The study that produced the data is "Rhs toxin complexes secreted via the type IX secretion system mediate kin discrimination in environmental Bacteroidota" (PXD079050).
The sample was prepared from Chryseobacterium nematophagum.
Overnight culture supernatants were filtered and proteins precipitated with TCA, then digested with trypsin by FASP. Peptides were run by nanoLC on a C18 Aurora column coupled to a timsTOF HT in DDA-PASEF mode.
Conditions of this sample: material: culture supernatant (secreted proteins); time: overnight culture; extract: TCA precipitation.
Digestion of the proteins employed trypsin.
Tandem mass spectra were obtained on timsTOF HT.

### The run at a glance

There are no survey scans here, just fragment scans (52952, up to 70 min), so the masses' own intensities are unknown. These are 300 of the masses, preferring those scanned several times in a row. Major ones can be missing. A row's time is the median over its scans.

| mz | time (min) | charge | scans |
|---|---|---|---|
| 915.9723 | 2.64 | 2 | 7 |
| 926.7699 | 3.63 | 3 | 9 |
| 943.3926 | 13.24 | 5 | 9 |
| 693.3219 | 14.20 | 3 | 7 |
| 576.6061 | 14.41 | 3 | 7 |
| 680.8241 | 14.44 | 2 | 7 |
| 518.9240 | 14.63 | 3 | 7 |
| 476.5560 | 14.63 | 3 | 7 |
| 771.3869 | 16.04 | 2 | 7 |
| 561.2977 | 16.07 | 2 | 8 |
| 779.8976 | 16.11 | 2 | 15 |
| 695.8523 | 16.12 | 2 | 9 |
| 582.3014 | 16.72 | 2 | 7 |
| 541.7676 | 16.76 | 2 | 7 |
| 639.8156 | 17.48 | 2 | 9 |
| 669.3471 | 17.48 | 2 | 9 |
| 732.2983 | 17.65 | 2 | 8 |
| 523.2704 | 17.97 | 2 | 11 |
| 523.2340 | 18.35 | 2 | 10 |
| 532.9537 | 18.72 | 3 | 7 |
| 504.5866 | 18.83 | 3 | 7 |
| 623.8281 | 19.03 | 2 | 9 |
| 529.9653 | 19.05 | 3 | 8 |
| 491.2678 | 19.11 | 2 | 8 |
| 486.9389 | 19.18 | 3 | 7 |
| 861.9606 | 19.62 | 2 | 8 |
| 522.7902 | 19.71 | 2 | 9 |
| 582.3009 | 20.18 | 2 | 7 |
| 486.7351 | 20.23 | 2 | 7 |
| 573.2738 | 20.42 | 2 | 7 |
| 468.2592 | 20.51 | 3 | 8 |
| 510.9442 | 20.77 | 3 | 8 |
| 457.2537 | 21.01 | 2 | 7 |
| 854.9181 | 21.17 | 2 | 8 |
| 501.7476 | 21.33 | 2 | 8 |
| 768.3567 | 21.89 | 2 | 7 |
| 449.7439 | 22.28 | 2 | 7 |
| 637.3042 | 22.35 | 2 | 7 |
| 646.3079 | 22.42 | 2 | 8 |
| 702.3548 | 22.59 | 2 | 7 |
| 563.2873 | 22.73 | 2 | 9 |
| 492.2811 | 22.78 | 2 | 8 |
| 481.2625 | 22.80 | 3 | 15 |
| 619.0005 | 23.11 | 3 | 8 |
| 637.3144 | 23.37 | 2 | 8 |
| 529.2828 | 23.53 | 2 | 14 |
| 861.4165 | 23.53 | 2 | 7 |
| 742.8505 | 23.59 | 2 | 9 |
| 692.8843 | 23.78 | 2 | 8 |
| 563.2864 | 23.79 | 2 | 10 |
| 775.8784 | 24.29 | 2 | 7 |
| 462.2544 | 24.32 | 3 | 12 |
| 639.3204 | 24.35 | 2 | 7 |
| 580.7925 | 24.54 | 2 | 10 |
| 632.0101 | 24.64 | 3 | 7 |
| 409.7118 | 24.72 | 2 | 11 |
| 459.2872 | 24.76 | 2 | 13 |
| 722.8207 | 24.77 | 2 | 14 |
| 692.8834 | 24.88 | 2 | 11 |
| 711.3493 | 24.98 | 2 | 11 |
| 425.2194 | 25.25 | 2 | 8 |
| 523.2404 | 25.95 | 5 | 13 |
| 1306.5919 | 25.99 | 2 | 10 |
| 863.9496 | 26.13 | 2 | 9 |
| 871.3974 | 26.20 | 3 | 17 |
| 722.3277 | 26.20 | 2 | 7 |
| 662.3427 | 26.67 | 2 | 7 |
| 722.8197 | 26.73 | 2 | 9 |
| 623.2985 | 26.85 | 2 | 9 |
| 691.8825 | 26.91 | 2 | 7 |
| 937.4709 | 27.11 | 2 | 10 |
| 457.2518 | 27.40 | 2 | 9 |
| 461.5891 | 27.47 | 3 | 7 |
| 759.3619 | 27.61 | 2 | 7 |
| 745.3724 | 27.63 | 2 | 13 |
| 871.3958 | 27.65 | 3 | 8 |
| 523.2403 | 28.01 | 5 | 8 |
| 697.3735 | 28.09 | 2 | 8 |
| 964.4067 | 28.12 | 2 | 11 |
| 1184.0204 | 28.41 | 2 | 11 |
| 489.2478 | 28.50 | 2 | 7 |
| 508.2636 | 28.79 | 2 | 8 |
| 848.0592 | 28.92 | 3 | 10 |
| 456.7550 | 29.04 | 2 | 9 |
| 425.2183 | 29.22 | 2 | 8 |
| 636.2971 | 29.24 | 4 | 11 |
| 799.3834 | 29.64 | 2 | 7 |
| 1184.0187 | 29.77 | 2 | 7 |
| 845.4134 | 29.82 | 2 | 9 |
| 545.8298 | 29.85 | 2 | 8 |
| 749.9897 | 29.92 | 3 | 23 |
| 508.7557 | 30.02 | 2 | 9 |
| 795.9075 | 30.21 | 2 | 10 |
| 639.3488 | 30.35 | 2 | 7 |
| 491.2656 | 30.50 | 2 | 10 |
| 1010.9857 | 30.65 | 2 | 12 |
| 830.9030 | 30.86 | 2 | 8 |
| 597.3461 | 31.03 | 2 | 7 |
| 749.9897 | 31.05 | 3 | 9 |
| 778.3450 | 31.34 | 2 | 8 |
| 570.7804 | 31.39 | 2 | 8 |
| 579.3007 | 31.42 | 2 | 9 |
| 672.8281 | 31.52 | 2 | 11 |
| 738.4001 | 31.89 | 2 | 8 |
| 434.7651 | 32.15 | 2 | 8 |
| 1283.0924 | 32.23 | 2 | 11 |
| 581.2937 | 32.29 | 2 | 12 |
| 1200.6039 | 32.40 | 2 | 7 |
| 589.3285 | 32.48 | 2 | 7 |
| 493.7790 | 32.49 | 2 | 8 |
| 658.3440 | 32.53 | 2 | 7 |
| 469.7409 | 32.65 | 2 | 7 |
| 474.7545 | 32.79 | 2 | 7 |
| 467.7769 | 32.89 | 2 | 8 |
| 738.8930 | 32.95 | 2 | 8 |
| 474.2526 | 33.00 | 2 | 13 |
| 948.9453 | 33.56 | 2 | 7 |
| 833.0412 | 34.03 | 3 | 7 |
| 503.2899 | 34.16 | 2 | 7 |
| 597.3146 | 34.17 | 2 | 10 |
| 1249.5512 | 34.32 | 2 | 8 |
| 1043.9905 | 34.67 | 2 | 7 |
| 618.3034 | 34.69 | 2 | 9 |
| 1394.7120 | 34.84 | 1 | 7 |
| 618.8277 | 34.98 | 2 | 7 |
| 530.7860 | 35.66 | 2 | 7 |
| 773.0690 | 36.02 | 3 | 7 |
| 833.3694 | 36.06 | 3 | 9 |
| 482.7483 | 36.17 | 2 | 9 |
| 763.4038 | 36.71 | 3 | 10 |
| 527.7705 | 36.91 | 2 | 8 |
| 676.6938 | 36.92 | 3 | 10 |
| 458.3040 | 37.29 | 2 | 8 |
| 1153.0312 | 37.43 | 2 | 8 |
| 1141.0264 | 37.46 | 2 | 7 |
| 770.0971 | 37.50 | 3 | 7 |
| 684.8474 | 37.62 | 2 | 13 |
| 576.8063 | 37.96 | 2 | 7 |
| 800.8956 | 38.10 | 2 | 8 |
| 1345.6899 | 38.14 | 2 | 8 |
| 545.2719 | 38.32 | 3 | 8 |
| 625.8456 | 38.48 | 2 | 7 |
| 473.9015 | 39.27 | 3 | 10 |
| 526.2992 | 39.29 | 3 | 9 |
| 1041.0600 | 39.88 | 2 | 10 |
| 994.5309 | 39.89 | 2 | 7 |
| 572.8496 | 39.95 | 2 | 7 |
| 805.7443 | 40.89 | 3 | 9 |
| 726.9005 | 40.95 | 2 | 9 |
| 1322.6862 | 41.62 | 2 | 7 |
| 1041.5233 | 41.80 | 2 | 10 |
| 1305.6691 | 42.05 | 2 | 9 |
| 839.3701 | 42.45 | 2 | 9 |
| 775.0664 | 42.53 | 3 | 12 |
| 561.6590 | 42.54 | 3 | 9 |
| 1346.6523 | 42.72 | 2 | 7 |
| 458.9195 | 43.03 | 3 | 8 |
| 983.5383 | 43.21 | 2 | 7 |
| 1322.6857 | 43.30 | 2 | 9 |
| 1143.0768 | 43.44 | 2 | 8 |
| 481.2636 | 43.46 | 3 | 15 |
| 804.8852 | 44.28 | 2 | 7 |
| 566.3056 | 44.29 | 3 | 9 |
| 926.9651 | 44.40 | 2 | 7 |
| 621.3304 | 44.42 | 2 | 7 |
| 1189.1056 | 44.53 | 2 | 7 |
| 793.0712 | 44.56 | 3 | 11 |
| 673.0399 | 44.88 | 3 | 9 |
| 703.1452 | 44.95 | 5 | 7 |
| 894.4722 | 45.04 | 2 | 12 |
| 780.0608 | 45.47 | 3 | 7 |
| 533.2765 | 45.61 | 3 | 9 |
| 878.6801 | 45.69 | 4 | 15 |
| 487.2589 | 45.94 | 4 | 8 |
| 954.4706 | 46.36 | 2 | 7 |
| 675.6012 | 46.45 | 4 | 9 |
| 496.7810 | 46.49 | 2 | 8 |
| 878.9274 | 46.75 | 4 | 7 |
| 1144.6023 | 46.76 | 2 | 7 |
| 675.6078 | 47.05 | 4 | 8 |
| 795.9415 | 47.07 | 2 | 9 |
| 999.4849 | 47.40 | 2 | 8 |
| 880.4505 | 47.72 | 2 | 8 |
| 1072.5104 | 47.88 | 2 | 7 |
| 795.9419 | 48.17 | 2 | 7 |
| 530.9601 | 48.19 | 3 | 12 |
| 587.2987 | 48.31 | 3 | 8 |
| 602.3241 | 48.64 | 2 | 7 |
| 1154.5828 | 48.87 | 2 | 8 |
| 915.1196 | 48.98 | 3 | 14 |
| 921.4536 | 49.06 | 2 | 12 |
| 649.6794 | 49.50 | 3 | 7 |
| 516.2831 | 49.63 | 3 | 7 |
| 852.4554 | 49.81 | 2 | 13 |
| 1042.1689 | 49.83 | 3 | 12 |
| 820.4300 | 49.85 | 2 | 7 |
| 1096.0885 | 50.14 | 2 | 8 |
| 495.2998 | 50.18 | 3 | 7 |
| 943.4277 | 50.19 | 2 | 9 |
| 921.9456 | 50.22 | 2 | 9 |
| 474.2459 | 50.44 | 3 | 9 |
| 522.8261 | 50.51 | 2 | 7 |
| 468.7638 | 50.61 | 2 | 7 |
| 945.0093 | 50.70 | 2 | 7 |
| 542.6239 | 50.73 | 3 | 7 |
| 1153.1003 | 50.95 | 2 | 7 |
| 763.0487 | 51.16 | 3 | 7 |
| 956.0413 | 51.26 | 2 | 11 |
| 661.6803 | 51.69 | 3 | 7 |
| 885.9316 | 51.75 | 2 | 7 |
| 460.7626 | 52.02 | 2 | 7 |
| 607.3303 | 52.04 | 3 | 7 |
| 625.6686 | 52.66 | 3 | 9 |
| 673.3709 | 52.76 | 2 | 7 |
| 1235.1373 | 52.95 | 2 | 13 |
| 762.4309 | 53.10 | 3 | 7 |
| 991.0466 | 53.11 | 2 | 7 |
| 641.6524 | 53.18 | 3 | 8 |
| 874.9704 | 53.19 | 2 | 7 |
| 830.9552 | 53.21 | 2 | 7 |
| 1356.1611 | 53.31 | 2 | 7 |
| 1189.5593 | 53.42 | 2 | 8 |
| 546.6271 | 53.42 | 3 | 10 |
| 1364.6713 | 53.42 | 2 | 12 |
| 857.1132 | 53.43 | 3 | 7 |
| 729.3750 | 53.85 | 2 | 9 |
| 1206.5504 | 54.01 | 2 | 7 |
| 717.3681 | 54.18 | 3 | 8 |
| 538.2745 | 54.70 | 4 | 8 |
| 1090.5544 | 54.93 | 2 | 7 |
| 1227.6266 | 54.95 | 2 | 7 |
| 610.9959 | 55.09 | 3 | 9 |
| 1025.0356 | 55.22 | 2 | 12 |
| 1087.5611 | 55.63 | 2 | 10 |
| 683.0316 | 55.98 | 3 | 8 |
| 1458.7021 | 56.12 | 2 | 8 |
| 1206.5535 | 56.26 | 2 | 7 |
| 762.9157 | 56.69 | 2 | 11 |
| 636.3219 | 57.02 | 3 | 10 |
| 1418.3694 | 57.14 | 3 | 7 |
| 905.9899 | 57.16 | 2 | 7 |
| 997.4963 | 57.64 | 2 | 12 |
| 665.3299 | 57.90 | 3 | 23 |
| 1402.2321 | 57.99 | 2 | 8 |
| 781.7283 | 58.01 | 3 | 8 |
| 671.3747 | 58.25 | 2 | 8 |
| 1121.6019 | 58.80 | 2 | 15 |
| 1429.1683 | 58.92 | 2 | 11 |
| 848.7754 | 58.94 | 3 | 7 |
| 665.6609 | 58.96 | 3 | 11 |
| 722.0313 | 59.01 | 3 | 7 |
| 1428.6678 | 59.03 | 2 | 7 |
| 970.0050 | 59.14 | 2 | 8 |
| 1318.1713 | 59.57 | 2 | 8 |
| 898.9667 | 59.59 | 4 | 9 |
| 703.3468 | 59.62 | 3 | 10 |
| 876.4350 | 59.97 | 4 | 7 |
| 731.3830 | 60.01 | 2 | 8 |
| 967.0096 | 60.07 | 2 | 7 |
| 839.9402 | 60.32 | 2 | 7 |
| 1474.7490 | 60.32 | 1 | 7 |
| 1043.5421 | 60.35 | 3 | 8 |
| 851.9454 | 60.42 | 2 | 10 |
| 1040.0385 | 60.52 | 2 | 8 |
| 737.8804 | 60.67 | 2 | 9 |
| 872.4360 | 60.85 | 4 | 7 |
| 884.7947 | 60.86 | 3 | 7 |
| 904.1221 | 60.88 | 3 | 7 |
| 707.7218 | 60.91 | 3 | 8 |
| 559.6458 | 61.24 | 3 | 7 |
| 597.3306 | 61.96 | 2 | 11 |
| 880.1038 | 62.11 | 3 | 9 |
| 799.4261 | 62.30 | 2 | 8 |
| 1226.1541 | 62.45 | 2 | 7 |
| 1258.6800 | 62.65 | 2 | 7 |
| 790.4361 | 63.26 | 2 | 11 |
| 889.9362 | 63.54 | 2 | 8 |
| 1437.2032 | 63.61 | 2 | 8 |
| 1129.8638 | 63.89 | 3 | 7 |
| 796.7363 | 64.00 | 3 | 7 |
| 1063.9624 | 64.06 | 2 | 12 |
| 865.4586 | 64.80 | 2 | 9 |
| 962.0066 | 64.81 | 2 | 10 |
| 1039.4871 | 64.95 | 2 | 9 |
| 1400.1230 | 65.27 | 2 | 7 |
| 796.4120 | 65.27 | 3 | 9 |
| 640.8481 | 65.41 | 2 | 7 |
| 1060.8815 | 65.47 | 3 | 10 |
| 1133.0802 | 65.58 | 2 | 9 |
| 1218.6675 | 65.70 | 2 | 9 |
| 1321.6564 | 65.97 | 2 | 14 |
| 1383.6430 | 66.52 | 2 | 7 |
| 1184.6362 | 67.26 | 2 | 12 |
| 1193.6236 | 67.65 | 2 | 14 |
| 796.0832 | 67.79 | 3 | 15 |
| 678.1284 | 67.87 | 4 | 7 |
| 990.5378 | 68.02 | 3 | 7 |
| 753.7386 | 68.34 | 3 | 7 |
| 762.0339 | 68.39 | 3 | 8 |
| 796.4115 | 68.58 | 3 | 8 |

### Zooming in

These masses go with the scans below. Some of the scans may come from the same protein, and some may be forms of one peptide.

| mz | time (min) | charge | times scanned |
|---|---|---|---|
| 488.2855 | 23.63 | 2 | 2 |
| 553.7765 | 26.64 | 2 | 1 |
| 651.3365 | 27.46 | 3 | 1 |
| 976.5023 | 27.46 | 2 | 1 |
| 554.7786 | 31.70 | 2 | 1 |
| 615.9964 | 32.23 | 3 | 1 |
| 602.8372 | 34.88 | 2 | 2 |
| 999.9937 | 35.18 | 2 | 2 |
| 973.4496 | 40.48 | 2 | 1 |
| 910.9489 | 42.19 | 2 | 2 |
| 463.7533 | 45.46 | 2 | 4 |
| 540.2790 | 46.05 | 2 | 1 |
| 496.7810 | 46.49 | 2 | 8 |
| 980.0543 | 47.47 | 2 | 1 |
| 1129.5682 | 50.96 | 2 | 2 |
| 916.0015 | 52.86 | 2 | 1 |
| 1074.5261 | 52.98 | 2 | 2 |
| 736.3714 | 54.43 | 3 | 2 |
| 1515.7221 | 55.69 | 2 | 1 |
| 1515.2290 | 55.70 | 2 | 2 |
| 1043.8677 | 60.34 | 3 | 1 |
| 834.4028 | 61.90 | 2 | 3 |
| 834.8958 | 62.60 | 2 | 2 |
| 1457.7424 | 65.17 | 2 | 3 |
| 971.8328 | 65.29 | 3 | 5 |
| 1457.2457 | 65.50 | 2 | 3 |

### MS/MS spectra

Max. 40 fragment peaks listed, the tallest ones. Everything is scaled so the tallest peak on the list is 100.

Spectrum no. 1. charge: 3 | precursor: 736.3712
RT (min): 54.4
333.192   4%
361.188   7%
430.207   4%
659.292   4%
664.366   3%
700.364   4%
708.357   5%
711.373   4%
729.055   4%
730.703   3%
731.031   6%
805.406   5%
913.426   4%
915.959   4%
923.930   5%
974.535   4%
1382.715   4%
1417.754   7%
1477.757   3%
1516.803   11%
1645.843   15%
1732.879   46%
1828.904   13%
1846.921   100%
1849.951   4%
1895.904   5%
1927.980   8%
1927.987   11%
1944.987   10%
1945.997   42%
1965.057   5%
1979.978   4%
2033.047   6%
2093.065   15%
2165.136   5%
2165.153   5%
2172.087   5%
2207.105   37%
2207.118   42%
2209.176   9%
Ranking: {"GGFVNSEVSDHTSILQFLEK": "high, 90%"}
From: Phospholipase C, phosphocholine-specific (D1632_18070, A0A3M7L658)
Identified fragments:
* 333.192 = a4
* 361.188 = b4
* 659.292 = b13^2
* 664.366 = y5
* 700.364 = y12-18^2
* 730.703 = prec-17^3
* 731.031 = prec-17^3 isotope
* 1417.754 = y12
* 1516.803 = y13
* 1645.843 = y14
* 1732.879 = y15
* 1828.904 = y16-18
* 1846.921 = y16
* 1927.980 = y17-18
* 1945.997 = y17
* 2093.065 = y18
* 2207.105 = prec

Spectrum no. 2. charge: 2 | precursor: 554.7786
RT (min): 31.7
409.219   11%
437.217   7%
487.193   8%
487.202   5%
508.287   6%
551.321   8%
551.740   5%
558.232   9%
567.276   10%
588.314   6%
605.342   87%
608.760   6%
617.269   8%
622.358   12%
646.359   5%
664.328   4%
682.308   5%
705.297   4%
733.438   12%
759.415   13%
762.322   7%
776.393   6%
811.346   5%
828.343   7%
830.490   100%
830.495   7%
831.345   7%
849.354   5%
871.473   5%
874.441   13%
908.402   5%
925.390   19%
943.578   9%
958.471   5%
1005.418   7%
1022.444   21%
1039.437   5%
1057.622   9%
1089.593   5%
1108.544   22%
Ranking: {"SFDHAFGSLK": "very high, 99%"}
From: Phospholipase C, phosphocholine-specific (D1632_18070, A0A3M7L658)
Identified fragments:
* 487.193 = b4
* 551.321 = y5
* 558.232 = b5
* 622.358 = y6
* 705.297 = b6
* 759.415 = y7
* 762.322 = b7
* 831.345 = b8-18
* 849.354 = b8
* 874.441 = y8
* 1108.544 = prec

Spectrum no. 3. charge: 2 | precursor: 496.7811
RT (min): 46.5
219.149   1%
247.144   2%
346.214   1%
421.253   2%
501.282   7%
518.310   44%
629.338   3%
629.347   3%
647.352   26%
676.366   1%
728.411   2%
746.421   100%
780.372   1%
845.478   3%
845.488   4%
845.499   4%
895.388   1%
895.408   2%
Ranking: unassigned

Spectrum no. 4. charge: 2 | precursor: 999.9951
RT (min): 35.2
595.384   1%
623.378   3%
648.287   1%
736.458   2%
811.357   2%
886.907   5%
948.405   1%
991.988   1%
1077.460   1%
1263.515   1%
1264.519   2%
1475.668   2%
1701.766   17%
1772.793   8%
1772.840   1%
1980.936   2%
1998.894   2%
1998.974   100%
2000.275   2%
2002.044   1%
Ranking: {"ILAPEVIGEEHYNC(+57.02)AQR": "very high, 99%"}
From: ATP synthase subunit beta (atpD, A0A3M7L8I3)
Identified fragments:
* 595.384 = a6
* 623.378 = b6
* 648.287 = y5
* 736.458 = b7
* 811.357 = y6
* 886.907 = y15^2
* 948.405 = y7
* 1077.460 = y8
* 1263.515 = y10
* 1475.668 = y12
* 1701.766 = y14
* 1772.793 = y15
* 1998.974 = prec

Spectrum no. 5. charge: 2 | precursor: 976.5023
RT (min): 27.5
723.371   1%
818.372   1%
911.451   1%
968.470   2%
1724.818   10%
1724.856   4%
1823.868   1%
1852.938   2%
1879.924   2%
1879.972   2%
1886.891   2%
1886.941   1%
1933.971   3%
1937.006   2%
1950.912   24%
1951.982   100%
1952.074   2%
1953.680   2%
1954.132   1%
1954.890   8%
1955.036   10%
Ranking: {"VKPNIYNENIDYDKAR": "low, 60%"}
From: Phospholipase C, phosphocholine-specific (D1632_18070, A0A3M7L658), if the peptide is right
Identified fragments:
* 1724.818 = y14
* 1852.938 = y15
* 1951.982 = prec

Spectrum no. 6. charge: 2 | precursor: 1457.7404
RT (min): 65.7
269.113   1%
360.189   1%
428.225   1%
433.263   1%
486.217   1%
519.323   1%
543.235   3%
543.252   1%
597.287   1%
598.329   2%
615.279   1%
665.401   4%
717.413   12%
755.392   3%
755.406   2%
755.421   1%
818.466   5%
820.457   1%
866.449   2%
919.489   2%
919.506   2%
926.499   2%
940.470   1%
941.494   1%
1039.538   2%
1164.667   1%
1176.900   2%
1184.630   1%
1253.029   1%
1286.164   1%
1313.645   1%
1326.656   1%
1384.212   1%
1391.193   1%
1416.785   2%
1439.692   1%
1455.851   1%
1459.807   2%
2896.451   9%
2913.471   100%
Ranking: {"LDDAQIVNAVEN(+0.98)SYLTFTTTPTATSLK": "low, 55%", "LDDAQIVNAVENSYLTFTTTPTATSLK with an M+1 precursor": "very low, 20%"}
From: DUF2007 domain-containing protein (D1631_10635, A0A3M7LET1), if the peptide is right
Identified fragments (first sequence):
* 543.235 = b5
* 717.413 = y7
* 755.392 = b7
* 818.466 = y8
* 919.506 = y9
* 940.470 = b9
* 1039.538 = b10
* 1286.164 = y24^2

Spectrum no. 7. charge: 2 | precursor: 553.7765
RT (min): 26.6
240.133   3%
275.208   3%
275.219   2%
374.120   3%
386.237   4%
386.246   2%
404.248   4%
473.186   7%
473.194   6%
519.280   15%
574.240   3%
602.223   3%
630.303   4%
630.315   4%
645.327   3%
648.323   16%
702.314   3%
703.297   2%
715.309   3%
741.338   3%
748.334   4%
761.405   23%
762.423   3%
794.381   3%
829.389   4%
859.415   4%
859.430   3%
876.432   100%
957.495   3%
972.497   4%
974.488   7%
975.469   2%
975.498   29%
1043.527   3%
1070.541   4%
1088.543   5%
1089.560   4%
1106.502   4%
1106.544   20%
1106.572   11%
Ranking: {"MVDLEDEKK": "very high, 99%"}
From: DUF2007 domain-containing protein (D1631_10635, A0A3M7LET1)
Identified fragments:
* 275.208 = y2
* 374.120 = int EDE
* 386.237 = y3-18
* 404.248 = y3
* 473.186 = int DLED
* 519.280 = y4
* 630.315 = y5-18
* 648.323 = y5
* 703.297 = b6
* 761.405 = y6
* 859.415 = y7-17
* 876.432 = y7
* 957.495 = y8-18
* 975.498 = y8
* 1106.544 = prec

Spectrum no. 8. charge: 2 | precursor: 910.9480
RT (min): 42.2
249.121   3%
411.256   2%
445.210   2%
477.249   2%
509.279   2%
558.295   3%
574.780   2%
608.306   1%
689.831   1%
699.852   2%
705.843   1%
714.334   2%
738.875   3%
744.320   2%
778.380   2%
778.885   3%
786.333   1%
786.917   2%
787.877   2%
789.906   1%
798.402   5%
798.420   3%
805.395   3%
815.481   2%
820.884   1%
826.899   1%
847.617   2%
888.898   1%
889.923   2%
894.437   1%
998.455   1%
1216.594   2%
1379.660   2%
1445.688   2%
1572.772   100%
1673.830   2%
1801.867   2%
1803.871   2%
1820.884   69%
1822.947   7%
Ranking: {"FTPPYSLFNNKDYSK": "high, 90%"}
From: Outer membrane protein assembly factor BamA (bamA, A0A3M7LES7)
Identified fragments:
* 249.121 = b2
* 445.210 = int PPYS
* 558.295 = int PPYSL
* 608.306 = y10^2
* 689.831 = y11^2
* 778.380 = y13-17^2
* 778.885 = y13-17^2 isotope
* 998.455 = y8-17
* 1572.772 = y13
* 1673.830 = y14
* 1820.884 = prec

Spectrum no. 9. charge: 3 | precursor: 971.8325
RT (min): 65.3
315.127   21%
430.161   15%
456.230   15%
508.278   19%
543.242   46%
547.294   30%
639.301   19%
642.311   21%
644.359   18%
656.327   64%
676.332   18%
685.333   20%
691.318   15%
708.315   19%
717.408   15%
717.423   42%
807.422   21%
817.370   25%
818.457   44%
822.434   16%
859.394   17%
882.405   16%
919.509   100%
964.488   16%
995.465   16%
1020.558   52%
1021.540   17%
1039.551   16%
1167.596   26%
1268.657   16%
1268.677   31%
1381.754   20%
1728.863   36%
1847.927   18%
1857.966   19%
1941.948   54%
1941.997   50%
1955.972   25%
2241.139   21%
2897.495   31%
Ranking: {"LDDAQIVNAVENSYLTFTTTPTATSLK": "high, 90%"}
From: DUF2007 domain-containing protein (D1631_10635, A0A3M7LET1)
Identified fragments:
* 543.242 = b5
* 639.301 = b6-17
* 656.327 = b6
* 717.408 = y7
* 807.422 = y15-18^2
* 818.457 = y8
* 919.509 = y9
* 1020.558 = y10
* 1021.540 = b10-18
* 1039.551 = b10
* 1268.677 = y12
* 1381.754 = y13
* 1728.863 = b16-18
* 1955.972 = y18-18
* 2241.139 = y21-17

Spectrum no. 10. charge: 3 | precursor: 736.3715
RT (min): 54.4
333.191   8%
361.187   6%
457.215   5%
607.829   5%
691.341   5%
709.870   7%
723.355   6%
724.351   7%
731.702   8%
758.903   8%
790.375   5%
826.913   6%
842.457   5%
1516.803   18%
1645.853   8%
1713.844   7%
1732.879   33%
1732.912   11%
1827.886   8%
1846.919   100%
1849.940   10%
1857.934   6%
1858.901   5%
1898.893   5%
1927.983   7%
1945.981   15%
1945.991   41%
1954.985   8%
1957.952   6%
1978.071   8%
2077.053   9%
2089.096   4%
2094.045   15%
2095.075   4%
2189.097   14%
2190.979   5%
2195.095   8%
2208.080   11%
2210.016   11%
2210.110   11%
Same precursor as scan 1 and at about the same time. The peaks in common include that scan's b4, y13, y14, y15, y16 and y17.
Ranking: {"GGFVNSEVSDHTSILQFLEK": "high, 90%"}
From: Phospholipase C, phosphocholine-specific (D1632_18070, A0A3M7L658)
Identified fragments:
* 333.191 = a4
* 361.187 = b4
* 758.903 = y13^2
* 790.375 = b8
* 1516.803 = y13
* 1645.853 = y14
* 1732.879 = y15
* 1846.919 = y16
* 1927.983 = y17-18
* 1945.991 = y17

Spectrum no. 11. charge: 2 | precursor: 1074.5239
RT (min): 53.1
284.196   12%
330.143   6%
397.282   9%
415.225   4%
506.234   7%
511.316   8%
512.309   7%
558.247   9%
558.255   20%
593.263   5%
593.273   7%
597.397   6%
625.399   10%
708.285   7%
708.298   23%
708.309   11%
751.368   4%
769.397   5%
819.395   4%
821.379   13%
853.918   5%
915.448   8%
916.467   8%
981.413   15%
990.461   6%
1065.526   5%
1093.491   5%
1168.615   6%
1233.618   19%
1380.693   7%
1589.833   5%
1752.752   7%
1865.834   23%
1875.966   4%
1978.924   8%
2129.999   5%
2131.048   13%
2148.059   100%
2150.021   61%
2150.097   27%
Ranking: {"NSAGIDPIFPTMGSNIELSGK": "high, 90%"}
From: Outer membrane protein assembly factor BamA (bamA, A0A3M7LES7)
Identified fragments:
* 330.143 = b4
* 558.255 = b6
* 751.368 = b8-17
* 1233.618 = y12
* 1380.693 = y13
* 1875.966 = y18

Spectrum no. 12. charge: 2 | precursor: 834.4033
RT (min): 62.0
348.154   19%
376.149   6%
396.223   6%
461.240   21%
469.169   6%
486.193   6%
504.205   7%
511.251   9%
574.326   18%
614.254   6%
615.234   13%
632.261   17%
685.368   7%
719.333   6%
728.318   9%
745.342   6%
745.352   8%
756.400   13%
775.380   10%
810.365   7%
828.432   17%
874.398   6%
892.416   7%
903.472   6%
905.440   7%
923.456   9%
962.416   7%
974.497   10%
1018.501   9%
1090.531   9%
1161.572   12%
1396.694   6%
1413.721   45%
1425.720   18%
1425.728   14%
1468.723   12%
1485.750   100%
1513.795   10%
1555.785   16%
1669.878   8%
Ranking: {"AFEIIDSFLQQNEN": "very high, 99%"}
From: DUF2007 domain-containing protein (D1631_10635, A0A3M7LET1)
Identified fragments:
* 348.154 = b3
* 376.149 = y3
* 461.240 = b4
* 486.193 = y4-18
* 504.205 = y4
* 574.326 = b5
* 614.254 = y5-18
* 615.234 = y5-17
* 632.261 = y5
* 728.318 = y6-17
* 745.352 = y6
* 874.398 = y7-18
* 892.416 = y7
* 905.440 = b8-18
* 923.456 = b8
* 962.416 = y8-17

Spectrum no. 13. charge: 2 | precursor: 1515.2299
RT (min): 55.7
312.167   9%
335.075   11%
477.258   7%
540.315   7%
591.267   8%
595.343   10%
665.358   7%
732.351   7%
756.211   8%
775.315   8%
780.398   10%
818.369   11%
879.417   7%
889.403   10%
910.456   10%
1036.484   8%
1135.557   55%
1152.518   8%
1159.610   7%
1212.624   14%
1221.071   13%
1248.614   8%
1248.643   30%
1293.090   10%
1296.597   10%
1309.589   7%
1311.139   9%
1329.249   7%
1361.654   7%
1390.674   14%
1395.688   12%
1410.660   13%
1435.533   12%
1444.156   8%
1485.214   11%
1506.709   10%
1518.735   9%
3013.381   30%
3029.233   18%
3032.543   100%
Ranking: {"AIC(+57.02)GDLTSAFDSSQNTILPQMNYINQK": "high, 90%"}
From: Phospholipase C, phosphocholine-specific (D1632_18070, A0A3M7L658)
Identified fragments:
* 665.358 = y5
* 780.398 = y13-17^2
* 818.369 = b8
* 889.403 = b9
* 910.456 = y7
* 1036.484 = b10
* 1135.557 = y9
* 1248.614 = y22-17^2
* 1248.643 = y10
* 1506.709 = prec-17^2

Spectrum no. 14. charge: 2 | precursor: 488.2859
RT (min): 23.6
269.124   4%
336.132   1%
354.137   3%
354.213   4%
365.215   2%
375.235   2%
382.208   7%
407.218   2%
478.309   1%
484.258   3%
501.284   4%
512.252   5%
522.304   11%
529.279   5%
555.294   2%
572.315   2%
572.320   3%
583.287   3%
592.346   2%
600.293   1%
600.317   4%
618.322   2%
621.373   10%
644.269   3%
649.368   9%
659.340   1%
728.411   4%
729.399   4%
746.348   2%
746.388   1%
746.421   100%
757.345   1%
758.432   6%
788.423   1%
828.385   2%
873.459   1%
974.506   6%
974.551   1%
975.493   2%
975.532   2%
Ranking: {"TKPGNLFAK": "very high, 99%"}
From: Outer membrane protein assembly factor BamA (bamA, A0A3M7LES7)
Identified fragments:
* 269.124 = int PGN
* 365.215 = y3
* 382.208 = int PGNL
* 478.309 = y4
* 529.279 = int PGNLF
* 592.346 = y5
* 600.317 = int PGNLFA
* 649.368 = y6
* 729.399 = y7-17
* 746.421 = y7
* 758.432 = b7
Probably co-isolated: TDHVFISR/2 at m/z 487.76, with y3 375.235, y4 522.304, y5 621.373, y7 873.459

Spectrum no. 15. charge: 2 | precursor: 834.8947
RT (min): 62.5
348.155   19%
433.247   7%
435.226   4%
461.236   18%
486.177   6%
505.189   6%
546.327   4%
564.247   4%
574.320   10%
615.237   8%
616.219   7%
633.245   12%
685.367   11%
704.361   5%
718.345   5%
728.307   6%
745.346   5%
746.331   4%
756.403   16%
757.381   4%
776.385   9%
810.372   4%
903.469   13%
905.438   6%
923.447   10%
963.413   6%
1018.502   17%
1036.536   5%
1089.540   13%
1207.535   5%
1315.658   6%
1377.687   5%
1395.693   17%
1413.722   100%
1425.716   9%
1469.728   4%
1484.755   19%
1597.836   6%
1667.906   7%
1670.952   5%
Ranking: {"AFEIIDSFLQQN(+0.98)EN": "low, 45%", "AFEIIDSFLQQ(+0.98)NEN": "very low, 35%", "AFEIIDSFLQQNEN(+0.98)": "very low, 15%"}
From: DUF2007 domain-containing protein (D1631_10635, A0A3M7LET1)
Identified fragments (first sequence):
* 348.155 = b3
* 433.247 = a4
* 461.236 = b4
* 505.189 = y4
* 546.327 = a5
* 574.320 = b5
* 615.237 = y5-18
* 616.219 = y5-17
* 633.245 = y5
* 746.331 = y6
* 776.385 = b7
* 905.438 = b8-18
* 923.447 = b8
* 963.413 = y8-17
* 1036.536 = b9

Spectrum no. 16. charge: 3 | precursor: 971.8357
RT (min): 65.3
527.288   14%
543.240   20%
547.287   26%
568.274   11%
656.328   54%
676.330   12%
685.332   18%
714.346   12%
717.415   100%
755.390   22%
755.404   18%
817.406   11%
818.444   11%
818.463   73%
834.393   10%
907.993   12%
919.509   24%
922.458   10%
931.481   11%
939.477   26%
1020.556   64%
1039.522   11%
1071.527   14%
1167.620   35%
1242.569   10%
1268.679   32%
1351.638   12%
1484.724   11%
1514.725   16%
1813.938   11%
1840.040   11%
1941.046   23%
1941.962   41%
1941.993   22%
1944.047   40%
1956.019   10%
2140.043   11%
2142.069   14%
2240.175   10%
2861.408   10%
The same precursor as scan 9 and at about the same time. Shared peaks include that scan's b5, b6, y7, y8, y9, y10 and y12.
Ranking: {"LDDAQIVNAVENSYLTFTTTPTATSLK": "high, 90%"}
From: DUF2007 domain-containing protein (D1631_10635, A0A3M7LET1)
Identified fragments:
* 543.240 = b5
* 656.328 = b6
* 717.415 = y7
* 755.390 = b7
* 818.463 = y8
* 919.509 = y9
* 922.458 = b9-18
* 1020.556 = y10
* 1039.522 = b10
* 1071.527 = y20-17^2
* 1167.620 = y11
* 1268.679 = y12
* 1351.638 = b13-18
* 1514.725 = b14-18
* 1956.019 = y18-18
* 2142.069 = y20-17
* 2240.175 = y21-18

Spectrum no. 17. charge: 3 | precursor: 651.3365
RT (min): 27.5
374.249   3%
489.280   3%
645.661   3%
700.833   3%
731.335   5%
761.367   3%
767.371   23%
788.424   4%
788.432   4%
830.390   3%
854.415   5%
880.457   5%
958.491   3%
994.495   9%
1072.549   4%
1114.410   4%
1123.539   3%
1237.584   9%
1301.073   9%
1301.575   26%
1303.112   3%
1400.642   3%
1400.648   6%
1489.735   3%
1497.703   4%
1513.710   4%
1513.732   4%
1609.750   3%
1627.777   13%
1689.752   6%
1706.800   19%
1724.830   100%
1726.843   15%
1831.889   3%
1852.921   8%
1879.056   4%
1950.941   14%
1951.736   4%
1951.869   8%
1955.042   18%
Ranking: {"VKPNIYNENIDYDKAR": "very high, 99%"}
From: Phospholipase C, phosphocholine-specific (D1632_18070, A0A3M7L658)
Identified fragments:
* 374.249 = y3
* 489.280 = y4
* 645.661 = prec-17^3
* 700.833 = y11^2
* 731.335 = int PNIYNE
* 767.371 = y6
* 854.415 = y14-17^2
* 880.457 = y7
* 958.491 = b8
* 994.495 = y8
* 1072.549 = b9
* 1123.539 = y9
* 1237.584 = y10
* 1400.642 = y11
* 1513.732 = y12
* 1609.750 = y13-18
* 1627.777 = y13
* 1706.800 = y14-18
* 1724.830 = y14
* 1852.921 = y15

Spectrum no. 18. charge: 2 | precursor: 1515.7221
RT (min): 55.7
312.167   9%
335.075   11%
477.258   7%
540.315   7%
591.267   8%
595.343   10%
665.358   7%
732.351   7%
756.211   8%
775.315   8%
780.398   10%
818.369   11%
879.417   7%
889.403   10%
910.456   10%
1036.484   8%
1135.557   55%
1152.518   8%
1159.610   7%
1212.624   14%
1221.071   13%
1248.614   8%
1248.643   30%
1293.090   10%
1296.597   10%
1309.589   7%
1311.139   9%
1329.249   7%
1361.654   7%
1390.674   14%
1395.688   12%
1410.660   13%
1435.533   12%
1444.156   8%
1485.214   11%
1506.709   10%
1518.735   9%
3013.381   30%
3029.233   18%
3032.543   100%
Ranking: {"AIC(+57.02)GDLTSAFDSSQNTILPQMNYINQK with an M+1 precursor": "high, 90%"}
From: Phospholipase C, phosphocholine-specific (D1632_18070, A0A3M7L658)
Identified fragments:
* 665.358 = y5
* 780.398 = y13-17^2
* 818.369 = b8
* 889.403 = b9
* 910.456 = y7
* 1036.484 = b10
* 1135.557 = y9
* 1248.614 = y22-17^2
* 1248.643 = y10
* 1506.709 = prec-17^2

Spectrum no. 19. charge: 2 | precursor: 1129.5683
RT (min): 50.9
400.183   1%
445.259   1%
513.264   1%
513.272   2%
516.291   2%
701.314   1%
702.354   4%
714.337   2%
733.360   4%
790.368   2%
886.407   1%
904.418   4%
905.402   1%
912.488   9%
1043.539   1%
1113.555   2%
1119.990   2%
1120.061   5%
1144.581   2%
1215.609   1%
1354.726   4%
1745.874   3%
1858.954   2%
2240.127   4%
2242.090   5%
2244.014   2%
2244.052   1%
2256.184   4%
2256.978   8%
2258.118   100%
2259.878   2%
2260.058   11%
Ranking: {"GQDVIGYGNPITMPIGEAVNGR": "very high, 99%"}
From: ATP synthase subunit beta (atpD, A0A3M7L8I3)
Identified fragments:
* 400.183 = b4
* 445.259 = y4
* 513.264 = b5
* 516.291 = y5
* 702.354 = y7
* 733.360 = b7
* 790.368 = b8
* 886.407 = b9-18
* 904.418 = b9
* 912.488 = y9
* 1043.539 = y10
* 1144.581 = y11
* 1215.609 = b12
* 1354.726 = y13
* 1745.874 = y17
* 1858.954 = y18
* 2258.118 = prec

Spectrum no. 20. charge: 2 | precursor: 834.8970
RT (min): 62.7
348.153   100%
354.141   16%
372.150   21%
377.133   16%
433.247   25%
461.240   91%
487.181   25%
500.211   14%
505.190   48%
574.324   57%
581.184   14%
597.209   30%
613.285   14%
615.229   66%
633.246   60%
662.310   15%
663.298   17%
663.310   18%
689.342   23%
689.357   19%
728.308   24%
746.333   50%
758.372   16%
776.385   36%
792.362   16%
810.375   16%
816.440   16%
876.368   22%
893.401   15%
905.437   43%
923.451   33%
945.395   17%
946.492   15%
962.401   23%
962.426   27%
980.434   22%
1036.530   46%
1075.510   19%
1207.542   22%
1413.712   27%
Compared with scan 12, this peptide measures about 0.99 Da heavier. Shared peaks include that scan's b3, b4, b5 and b8. Moved by the same mass: scan 12's y3 to 377.133, y4 to 505.190, y5 to 633.246, y6 to 746.333, y7 to 893.401.
Ranking: {"AFEIIDSFLQQNEN(+0.98)": "low, 60%", "AFEIIDSFLQQN(+0.98)EN": "very low, 35%"}
From: DUF2007 domain-containing protein (D1631_10635, A0A3M7LET1)
Identified fragments (first sequence):
* 348.153 = b3
* 354.141 = int QNE-18
* 372.150 = int QNE
* 377.133 = y3
* 433.247 = a4
* 461.240 = b4
* 487.181 = y4-18
* 500.211 = int QQNE
* 505.190 = y4
* 574.324 = b5
* 633.246 = y5
* 689.357 = b6
* 746.333 = y6
* 758.372 = b7-18
* 776.385 = b7
* 876.368 = y7-17
* 893.401 = y7
* 905.437 = b8-18
* 923.451 = b8
* 962.426 = y8-18
* 980.434 = y8
* 1036.530 = b9

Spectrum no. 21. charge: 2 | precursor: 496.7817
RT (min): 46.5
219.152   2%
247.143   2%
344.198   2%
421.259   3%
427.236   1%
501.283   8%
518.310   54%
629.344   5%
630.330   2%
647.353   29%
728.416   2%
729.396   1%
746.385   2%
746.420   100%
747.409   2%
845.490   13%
Ranking: {"FVIRSNEK": "low, 40%"}
From: ATP-dependent helicase (D1632_08590, A0A3M7LAA2), if the peptide is right
Identified fragments:
* 219.152 = a2
* 247.143 = b2
* 728.416 = y6-18
* 729.396 = y6-17
* 746.420 = y6
* 845.490 = y7

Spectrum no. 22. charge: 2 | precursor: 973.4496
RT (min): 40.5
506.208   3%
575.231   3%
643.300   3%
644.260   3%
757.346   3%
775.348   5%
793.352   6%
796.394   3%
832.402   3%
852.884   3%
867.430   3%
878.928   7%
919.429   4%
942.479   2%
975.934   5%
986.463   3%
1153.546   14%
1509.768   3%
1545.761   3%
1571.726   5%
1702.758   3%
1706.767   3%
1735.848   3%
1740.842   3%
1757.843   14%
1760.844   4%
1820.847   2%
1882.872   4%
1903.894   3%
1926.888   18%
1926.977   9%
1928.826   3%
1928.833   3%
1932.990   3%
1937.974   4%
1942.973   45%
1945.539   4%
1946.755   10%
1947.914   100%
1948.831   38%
Ranking: {"STWMSSLPHSWENQQK": "high, 90%"}
From: Phospholipase C, phosphocholine-specific (D1632_18070, A0A3M7L658)
Identified fragments:
* 506.208 = b4
* 575.231 = b5-18
* 775.348 = b7-18
* 793.352 = b7
* 832.402 = y6
* 919.429 = y7
* 1153.546 = y9
* 1571.726 = y13

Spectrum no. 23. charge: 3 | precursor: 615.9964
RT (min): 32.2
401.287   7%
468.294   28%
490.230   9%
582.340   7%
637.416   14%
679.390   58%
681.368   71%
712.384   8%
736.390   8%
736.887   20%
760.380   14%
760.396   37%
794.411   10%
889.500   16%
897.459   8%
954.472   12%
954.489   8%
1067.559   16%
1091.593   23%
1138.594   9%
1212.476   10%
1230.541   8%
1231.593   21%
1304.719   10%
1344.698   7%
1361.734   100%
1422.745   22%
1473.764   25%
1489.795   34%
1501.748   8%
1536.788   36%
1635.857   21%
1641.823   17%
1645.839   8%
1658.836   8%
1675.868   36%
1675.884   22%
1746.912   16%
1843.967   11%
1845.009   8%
Ranking: {"VAWQGNVTTHDHVILR": "very high, 99%"}
From: Outer membrane protein assembly factor BamA (bamA, A0A3M7LES7)
Identified fragments:
* 401.287 = y3
* 637.416 = y5
* 681.368 = y12^2
* 736.390 = y13-18^2
* 736.887 = y13-17^2
* 889.500 = y7
* 1091.593 = y9
* 1304.719 = y11
* 1344.698 = y12-17
* 1361.734 = y12
* 1489.795 = y13
* 1658.836 = y14-17
* 1675.868 = y14
* 1746.912 = y15

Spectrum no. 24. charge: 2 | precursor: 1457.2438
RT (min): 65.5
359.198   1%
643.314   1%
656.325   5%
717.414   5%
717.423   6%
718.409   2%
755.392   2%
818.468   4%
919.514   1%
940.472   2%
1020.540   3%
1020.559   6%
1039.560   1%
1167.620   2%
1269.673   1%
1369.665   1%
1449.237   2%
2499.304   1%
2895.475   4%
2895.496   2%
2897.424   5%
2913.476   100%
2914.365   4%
Same neutral mass as scan 9, in a different charge state and at about the same time. The peaks in common include scan 9's b6, b10, y7, y8, y9 and y10.
Ranking: {"LDDAQIVNAVENSYLTFTTTPTATSLK": "high, 90%"}
From: DUF2007 domain-containing protein (D1631_10635, A0A3M7LET1)
Identified fragments:
* 656.325 = b6
* 717.414 = y7
* 755.392 = b7
* 818.468 = y8
* 919.514 = y9
* 940.472 = b9
* 1020.559 = y10
* 1039.560 = b10
* 1167.620 = y11
* 1369.665 = b13
* 2499.304 = y23
* 2913.476 = prec

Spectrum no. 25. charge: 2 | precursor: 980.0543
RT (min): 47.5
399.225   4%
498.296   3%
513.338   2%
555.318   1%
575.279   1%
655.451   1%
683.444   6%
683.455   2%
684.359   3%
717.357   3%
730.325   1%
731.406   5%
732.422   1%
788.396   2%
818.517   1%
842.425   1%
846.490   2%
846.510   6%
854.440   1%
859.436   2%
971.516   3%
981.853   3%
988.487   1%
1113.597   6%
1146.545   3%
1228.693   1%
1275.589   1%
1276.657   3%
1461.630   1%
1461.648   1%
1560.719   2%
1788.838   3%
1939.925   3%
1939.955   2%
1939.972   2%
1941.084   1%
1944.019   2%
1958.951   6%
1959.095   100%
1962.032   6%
Ranking: {"KIASLGIYPAVDPLASTSR": "low, 60%"}
From: ATP synthase subunit beta (atpD, A0A3M7L8I3), if the peptide is right
Identified fragments:
* 513.338 = b5
* 655.451 = a7
* 683.444 = b7
* 731.406 = y7
* 818.517 = a8
* 846.510 = b8
* 1113.597 = y11
* 1228.693 = b12
* 1276.657 = y12
* 1959.095 = prec

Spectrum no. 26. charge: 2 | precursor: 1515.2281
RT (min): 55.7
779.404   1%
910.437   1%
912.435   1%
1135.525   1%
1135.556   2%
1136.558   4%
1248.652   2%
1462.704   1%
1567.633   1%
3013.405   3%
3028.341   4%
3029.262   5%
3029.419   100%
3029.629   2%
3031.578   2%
The same precursor as scan 13 and at about the same time. The peaks in common include scan 13's y7, y9 and y10.
Ranking: {"AIC(+57.02)GDLTSAFDSSQNTILPQMNYINQK": "low, 60%"}
From: Phospholipase C, phosphocholine-specific (D1632_18070, A0A3M7L658), if the peptide is right
Identified fragments:
* 779.404 = y6
* 910.437 = y7
* 1135.556 = y9
* 1248.652 = y10
* 3029.419 = prec

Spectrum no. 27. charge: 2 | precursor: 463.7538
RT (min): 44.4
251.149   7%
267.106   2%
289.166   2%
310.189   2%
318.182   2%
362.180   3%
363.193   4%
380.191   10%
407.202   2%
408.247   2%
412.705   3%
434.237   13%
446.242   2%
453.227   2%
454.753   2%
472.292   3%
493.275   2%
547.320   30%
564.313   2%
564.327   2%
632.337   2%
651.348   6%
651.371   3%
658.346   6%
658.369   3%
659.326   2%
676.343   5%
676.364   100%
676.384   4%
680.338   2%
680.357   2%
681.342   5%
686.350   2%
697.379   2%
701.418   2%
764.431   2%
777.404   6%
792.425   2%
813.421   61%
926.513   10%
Ranking: unidentified

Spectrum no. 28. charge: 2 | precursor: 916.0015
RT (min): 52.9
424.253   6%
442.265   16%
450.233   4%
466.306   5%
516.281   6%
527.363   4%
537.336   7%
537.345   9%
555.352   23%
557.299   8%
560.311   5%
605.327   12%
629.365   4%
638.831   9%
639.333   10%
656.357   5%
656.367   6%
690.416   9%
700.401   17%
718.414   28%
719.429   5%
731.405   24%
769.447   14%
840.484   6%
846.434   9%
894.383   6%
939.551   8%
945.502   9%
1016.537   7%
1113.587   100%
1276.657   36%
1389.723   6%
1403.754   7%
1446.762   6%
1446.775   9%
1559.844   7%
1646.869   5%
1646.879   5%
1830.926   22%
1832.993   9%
Ranking: {"IASLGIYPAVDPLASTSR": "very high, 99%"}
From: ATP synthase subunit beta (atpD, A0A3M7L8I3)
Identified fragments:
* 424.253 = b5-18
* 442.265 = b5
* 450.233 = y4
* 537.336 = b6-18
* 555.352 = b6
* 557.299 = y11^2
* 638.831 = y12^2
* 639.333 = y12^2 isotope
* 690.416 = a7
* 700.401 = b7-18
* 718.414 = b7
* 731.405 = y7
* 846.434 = y8
* 945.502 = y9
* 1016.537 = y10
* 1113.587 = y11
* 1276.657 = y12
* 1446.762 = y14
* 1559.844 = y15
* 1646.879 = y16

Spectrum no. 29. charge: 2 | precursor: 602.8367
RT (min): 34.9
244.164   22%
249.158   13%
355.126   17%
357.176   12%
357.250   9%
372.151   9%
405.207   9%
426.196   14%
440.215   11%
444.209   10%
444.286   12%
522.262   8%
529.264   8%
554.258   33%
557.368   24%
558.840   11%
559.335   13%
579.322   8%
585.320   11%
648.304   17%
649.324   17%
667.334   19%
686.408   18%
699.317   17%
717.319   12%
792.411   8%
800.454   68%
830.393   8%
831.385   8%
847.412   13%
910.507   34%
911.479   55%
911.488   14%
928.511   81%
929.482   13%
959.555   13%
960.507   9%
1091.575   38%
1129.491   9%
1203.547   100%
Ranking: {"IYQNEISLPK": "very high, 99%"}
From: Phospholipase C, phosphocholine-specific (D1632_18070, A0A3M7L658)
Identified fragments:
* 244.164 = y2
* 249.158 = a2
* 357.176 = int NEI
* 357.250 = y3
* 372.151 = int QNE
* 405.207 = b3
* 444.209 = int NEIS
* 444.286 = y4
* 557.368 = y5
* 648.304 = b5
* 686.408 = y6
* 800.454 = y7
* 830.393 = b7-18
* 831.385 = b7-17
* 910.507 = y8-18
* 911.488 = y8-17
* 928.511 = y8
* 1091.575 = y9

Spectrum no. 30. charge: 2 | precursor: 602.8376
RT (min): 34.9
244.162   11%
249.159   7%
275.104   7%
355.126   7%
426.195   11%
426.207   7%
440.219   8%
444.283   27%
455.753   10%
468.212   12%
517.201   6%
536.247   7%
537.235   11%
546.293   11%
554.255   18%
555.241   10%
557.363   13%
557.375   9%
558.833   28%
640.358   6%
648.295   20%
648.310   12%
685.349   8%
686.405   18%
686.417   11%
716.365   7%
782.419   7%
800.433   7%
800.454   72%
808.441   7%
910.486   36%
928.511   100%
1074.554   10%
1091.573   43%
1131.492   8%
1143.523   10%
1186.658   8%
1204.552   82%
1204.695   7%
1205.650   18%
The same precursor as scan 29 and at about the same time. Shared peaks include that scan's b5, y2, y4, y5, y6, y7, y8 and y9.
Ranking: {"IYQNEISLPK": "very high, 99%"}
From: Phospholipase C, phosphocholine-specific (D1632_18070, A0A3M7L658)
Identified fragments:
* 244.162 = y2
* 249.159 = a2
* 444.283 = y4
* 455.753 = y8-18^2
* 546.293 = y9^2
* 557.363 = y5
* 648.295 = b5
* 686.405 = y6
* 800.454 = y7
* 910.486 = y8-18
* 928.511 = y8
* 1074.554 = y9-17
* 1091.573 = y9

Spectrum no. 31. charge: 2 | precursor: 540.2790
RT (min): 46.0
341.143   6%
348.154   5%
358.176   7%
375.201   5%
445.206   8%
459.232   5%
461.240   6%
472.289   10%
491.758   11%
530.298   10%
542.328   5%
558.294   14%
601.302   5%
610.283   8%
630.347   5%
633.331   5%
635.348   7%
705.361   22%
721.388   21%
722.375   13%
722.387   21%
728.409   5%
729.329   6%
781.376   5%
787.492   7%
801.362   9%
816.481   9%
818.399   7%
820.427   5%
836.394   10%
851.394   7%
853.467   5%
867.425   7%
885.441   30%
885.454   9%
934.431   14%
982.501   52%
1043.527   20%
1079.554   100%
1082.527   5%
Ranking: {"PPYSLFNNK": "very high, 99%"}
From: Outer membrane protein assembly factor BamA (bamA, A0A3M7LES7)
Identified fragments:
* 348.154 = int PYS
* 358.176 = b3
* 375.201 = y3
* 445.206 = b4
* 461.240 = int PYSL
* 491.758 = y8^2
* 530.298 = a5
* 558.294 = b5
* 635.348 = y5
* 705.361 = b6
* 722.387 = y6
* 867.425 = y7-18
* 885.441 = y7
* 982.501 = y8
* 1079.554 = prec

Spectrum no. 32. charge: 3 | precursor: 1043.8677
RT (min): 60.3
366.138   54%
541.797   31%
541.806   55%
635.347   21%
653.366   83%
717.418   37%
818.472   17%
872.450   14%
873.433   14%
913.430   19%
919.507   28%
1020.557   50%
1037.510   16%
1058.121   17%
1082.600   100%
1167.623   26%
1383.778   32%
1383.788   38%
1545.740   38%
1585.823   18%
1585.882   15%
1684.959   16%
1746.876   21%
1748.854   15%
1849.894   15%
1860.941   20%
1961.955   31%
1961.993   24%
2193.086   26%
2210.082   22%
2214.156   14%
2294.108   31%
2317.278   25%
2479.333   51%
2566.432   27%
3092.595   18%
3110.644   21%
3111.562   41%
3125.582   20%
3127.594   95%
Compared with scan 16, this peptide measures about 216.10 Da heavier. Recurring here: scan 16's y7, y8, y9, y10 and y11.
Ranking: {"SKLDDAQ(+0.98)IVNAVENSYLTFTTTPTATSLK": "low, 60%", "SKLDDAQIVNAVEN(+0.98)SYLTFTTTPTATSLK": "very low, 10%", "SKLDDAQIVNAVENSYLTFTTTPTATSLK with an M+1 precursor": "very low, 5%"}
From: DUF2007 domain-containing protein (D1631_10635, A0A3M7LET1), if the peptide is right
Identified fragments (first sequence):
* 717.418 = y7
* 818.472 = y8
* 872.450 = b8
* 919.507 = y9
* 1020.557 = y10
* 1167.623 = y11
* 1748.854 = b16
* 2193.086 = b20-18
* 2294.108 = b21-18

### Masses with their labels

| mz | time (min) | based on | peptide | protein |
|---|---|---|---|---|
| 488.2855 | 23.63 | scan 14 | TKPGNLFAK | bamA |
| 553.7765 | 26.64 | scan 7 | MVDLEDEKK | DUF2007 domain-containing protein (A0A3M7LET1) |
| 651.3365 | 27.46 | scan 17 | VKPNIYNENIDYDKAR | Phospholipase C, phosphocholine-specific (A0A3M7L658) |
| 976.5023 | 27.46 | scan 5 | VKPNIYNENIDYDKAR (uncertain) | Phospholipase C, phosphocholine-specific (A0A3M7L658), if the peptide is right |
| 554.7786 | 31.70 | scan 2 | SFDHAFGSLK | Phospholipase C, phosphocholine-specific (A0A3M7L658) |
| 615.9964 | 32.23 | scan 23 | VAWQGNVTTHDHVILR | bamA |
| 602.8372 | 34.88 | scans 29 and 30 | IYQNEISLPK | Phospholipase C, phosphocholine-specific (A0A3M7L658) |
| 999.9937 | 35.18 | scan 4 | ILAPEVIGEEHYNC(+57.02)AQR | atpD |
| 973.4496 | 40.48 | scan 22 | STWMSSLPHSWENQQK | Phospholipase C, phosphocholine-specific (A0A3M7L658) |
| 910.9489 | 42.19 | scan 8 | FTPPYSLFNNKDYSK | bamA |
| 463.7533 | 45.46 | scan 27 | unknown | - |
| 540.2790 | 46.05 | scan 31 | PPYSLFNNK | bamA |
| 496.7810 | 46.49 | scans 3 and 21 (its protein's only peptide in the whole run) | FVIRSNEK (only a guess) | ATP-dependent helicase (A0A3M7LAA2), if the peptide is right (rests on one peptide) |
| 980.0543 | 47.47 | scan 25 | KIASLGIYPAVDPLASTSR (uncertain) | atpD, if the peptide is right |
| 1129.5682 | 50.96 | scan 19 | GQDVIGYGNPITMPIGEAVNGR | atpD |
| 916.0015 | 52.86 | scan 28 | IASLGIYPAVDPLASTSR | atpD |
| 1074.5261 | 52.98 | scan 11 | NSAGIDPIFPTMGSNIELSGK | bamA |
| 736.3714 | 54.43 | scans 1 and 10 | GGFVNSEVSDHTSILQFLEK | Phospholipase C, phosphocholine-specific (A0A3M7L658) |
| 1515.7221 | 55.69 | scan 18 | AIC(+57.02)GDLTSAFDSSQNTILPQMNYINQK with an M+1 precursor | Phospholipase C, phosphocholine-specific (A0A3M7L658) |
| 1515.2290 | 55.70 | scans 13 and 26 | AIC(+57.02)GDLTSAFDSSQNTILPQMNYINQK | Phospholipase C, phosphocholine-specific (A0A3M7L658) |
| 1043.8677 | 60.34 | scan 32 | SKLDDAQ(+0.98)IVNAVENSYLTFTTTPTATSLK (uncertain) | DUF2007 domain-containing protein (A0A3M7LET1), if the peptide is right |
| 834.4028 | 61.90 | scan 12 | AFEIIDSFLQQNEN | DUF2007 domain-containing protein (A0A3M7LET1) |
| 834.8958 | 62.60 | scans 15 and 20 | AFEIIDSFLQQNEN(+0.98) (site uncertain) | DUF2007 domain-containing protein (A0A3M7LET1) |
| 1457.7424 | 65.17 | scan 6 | LDDAQIVNAVEN(+0.98)SYLTFTTTPTATSLK (uncertain) | DUF2007 domain-containing protein (A0A3M7LET1), if the peptide is right |
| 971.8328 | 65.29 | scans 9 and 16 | LDDAQIVNAVENSYLTFTTTPTATSLK | DUF2007 domain-containing protein (A0A3M7LET1) |
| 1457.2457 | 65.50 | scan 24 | LDDAQIVNAVENSYLTFTTTPTATSLK | DUF2007 domain-containing protein (A0A3M7LET1) |

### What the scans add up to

- Scans 1, 2, 10, 13, 17, 18, 22, 29 and 30: 6 peptides of Phospholipase C, phosphocholine-specific (D1632_18070, A0A3M7L658). These scans cover residues 56-65, 107-122, 202-217, 237-246, 502-521 and 542-568 of its 783 residues. Scans 5 and 26 may belong here too.
- Scans 4, 19 and 28: 3 peptides of ATP synthase subunit beta (atpD, A0A3M7L8I3). These scans cover residues 71-92 and 363-397 of its 502 residues. Scan 25 may belong here too.
- Scans 7, 9, 12, 15, 16, 20 and 24: 3 peptides of DUF2007 domain-containing protein (D1631_10635, A0A3M7LET1). These scans cover residues 25-51 and 53-75 of its 75 residues. Scans 6 and 32 may belong here too.
- Scans 8, 11, 14, 23 and 31: 5 peptides of Outer membrane protein assembly factor BamA (bamA, A0A3M7LES7). These scans cover residues 389-404, 408-416 and 621-656 of its 846 residues.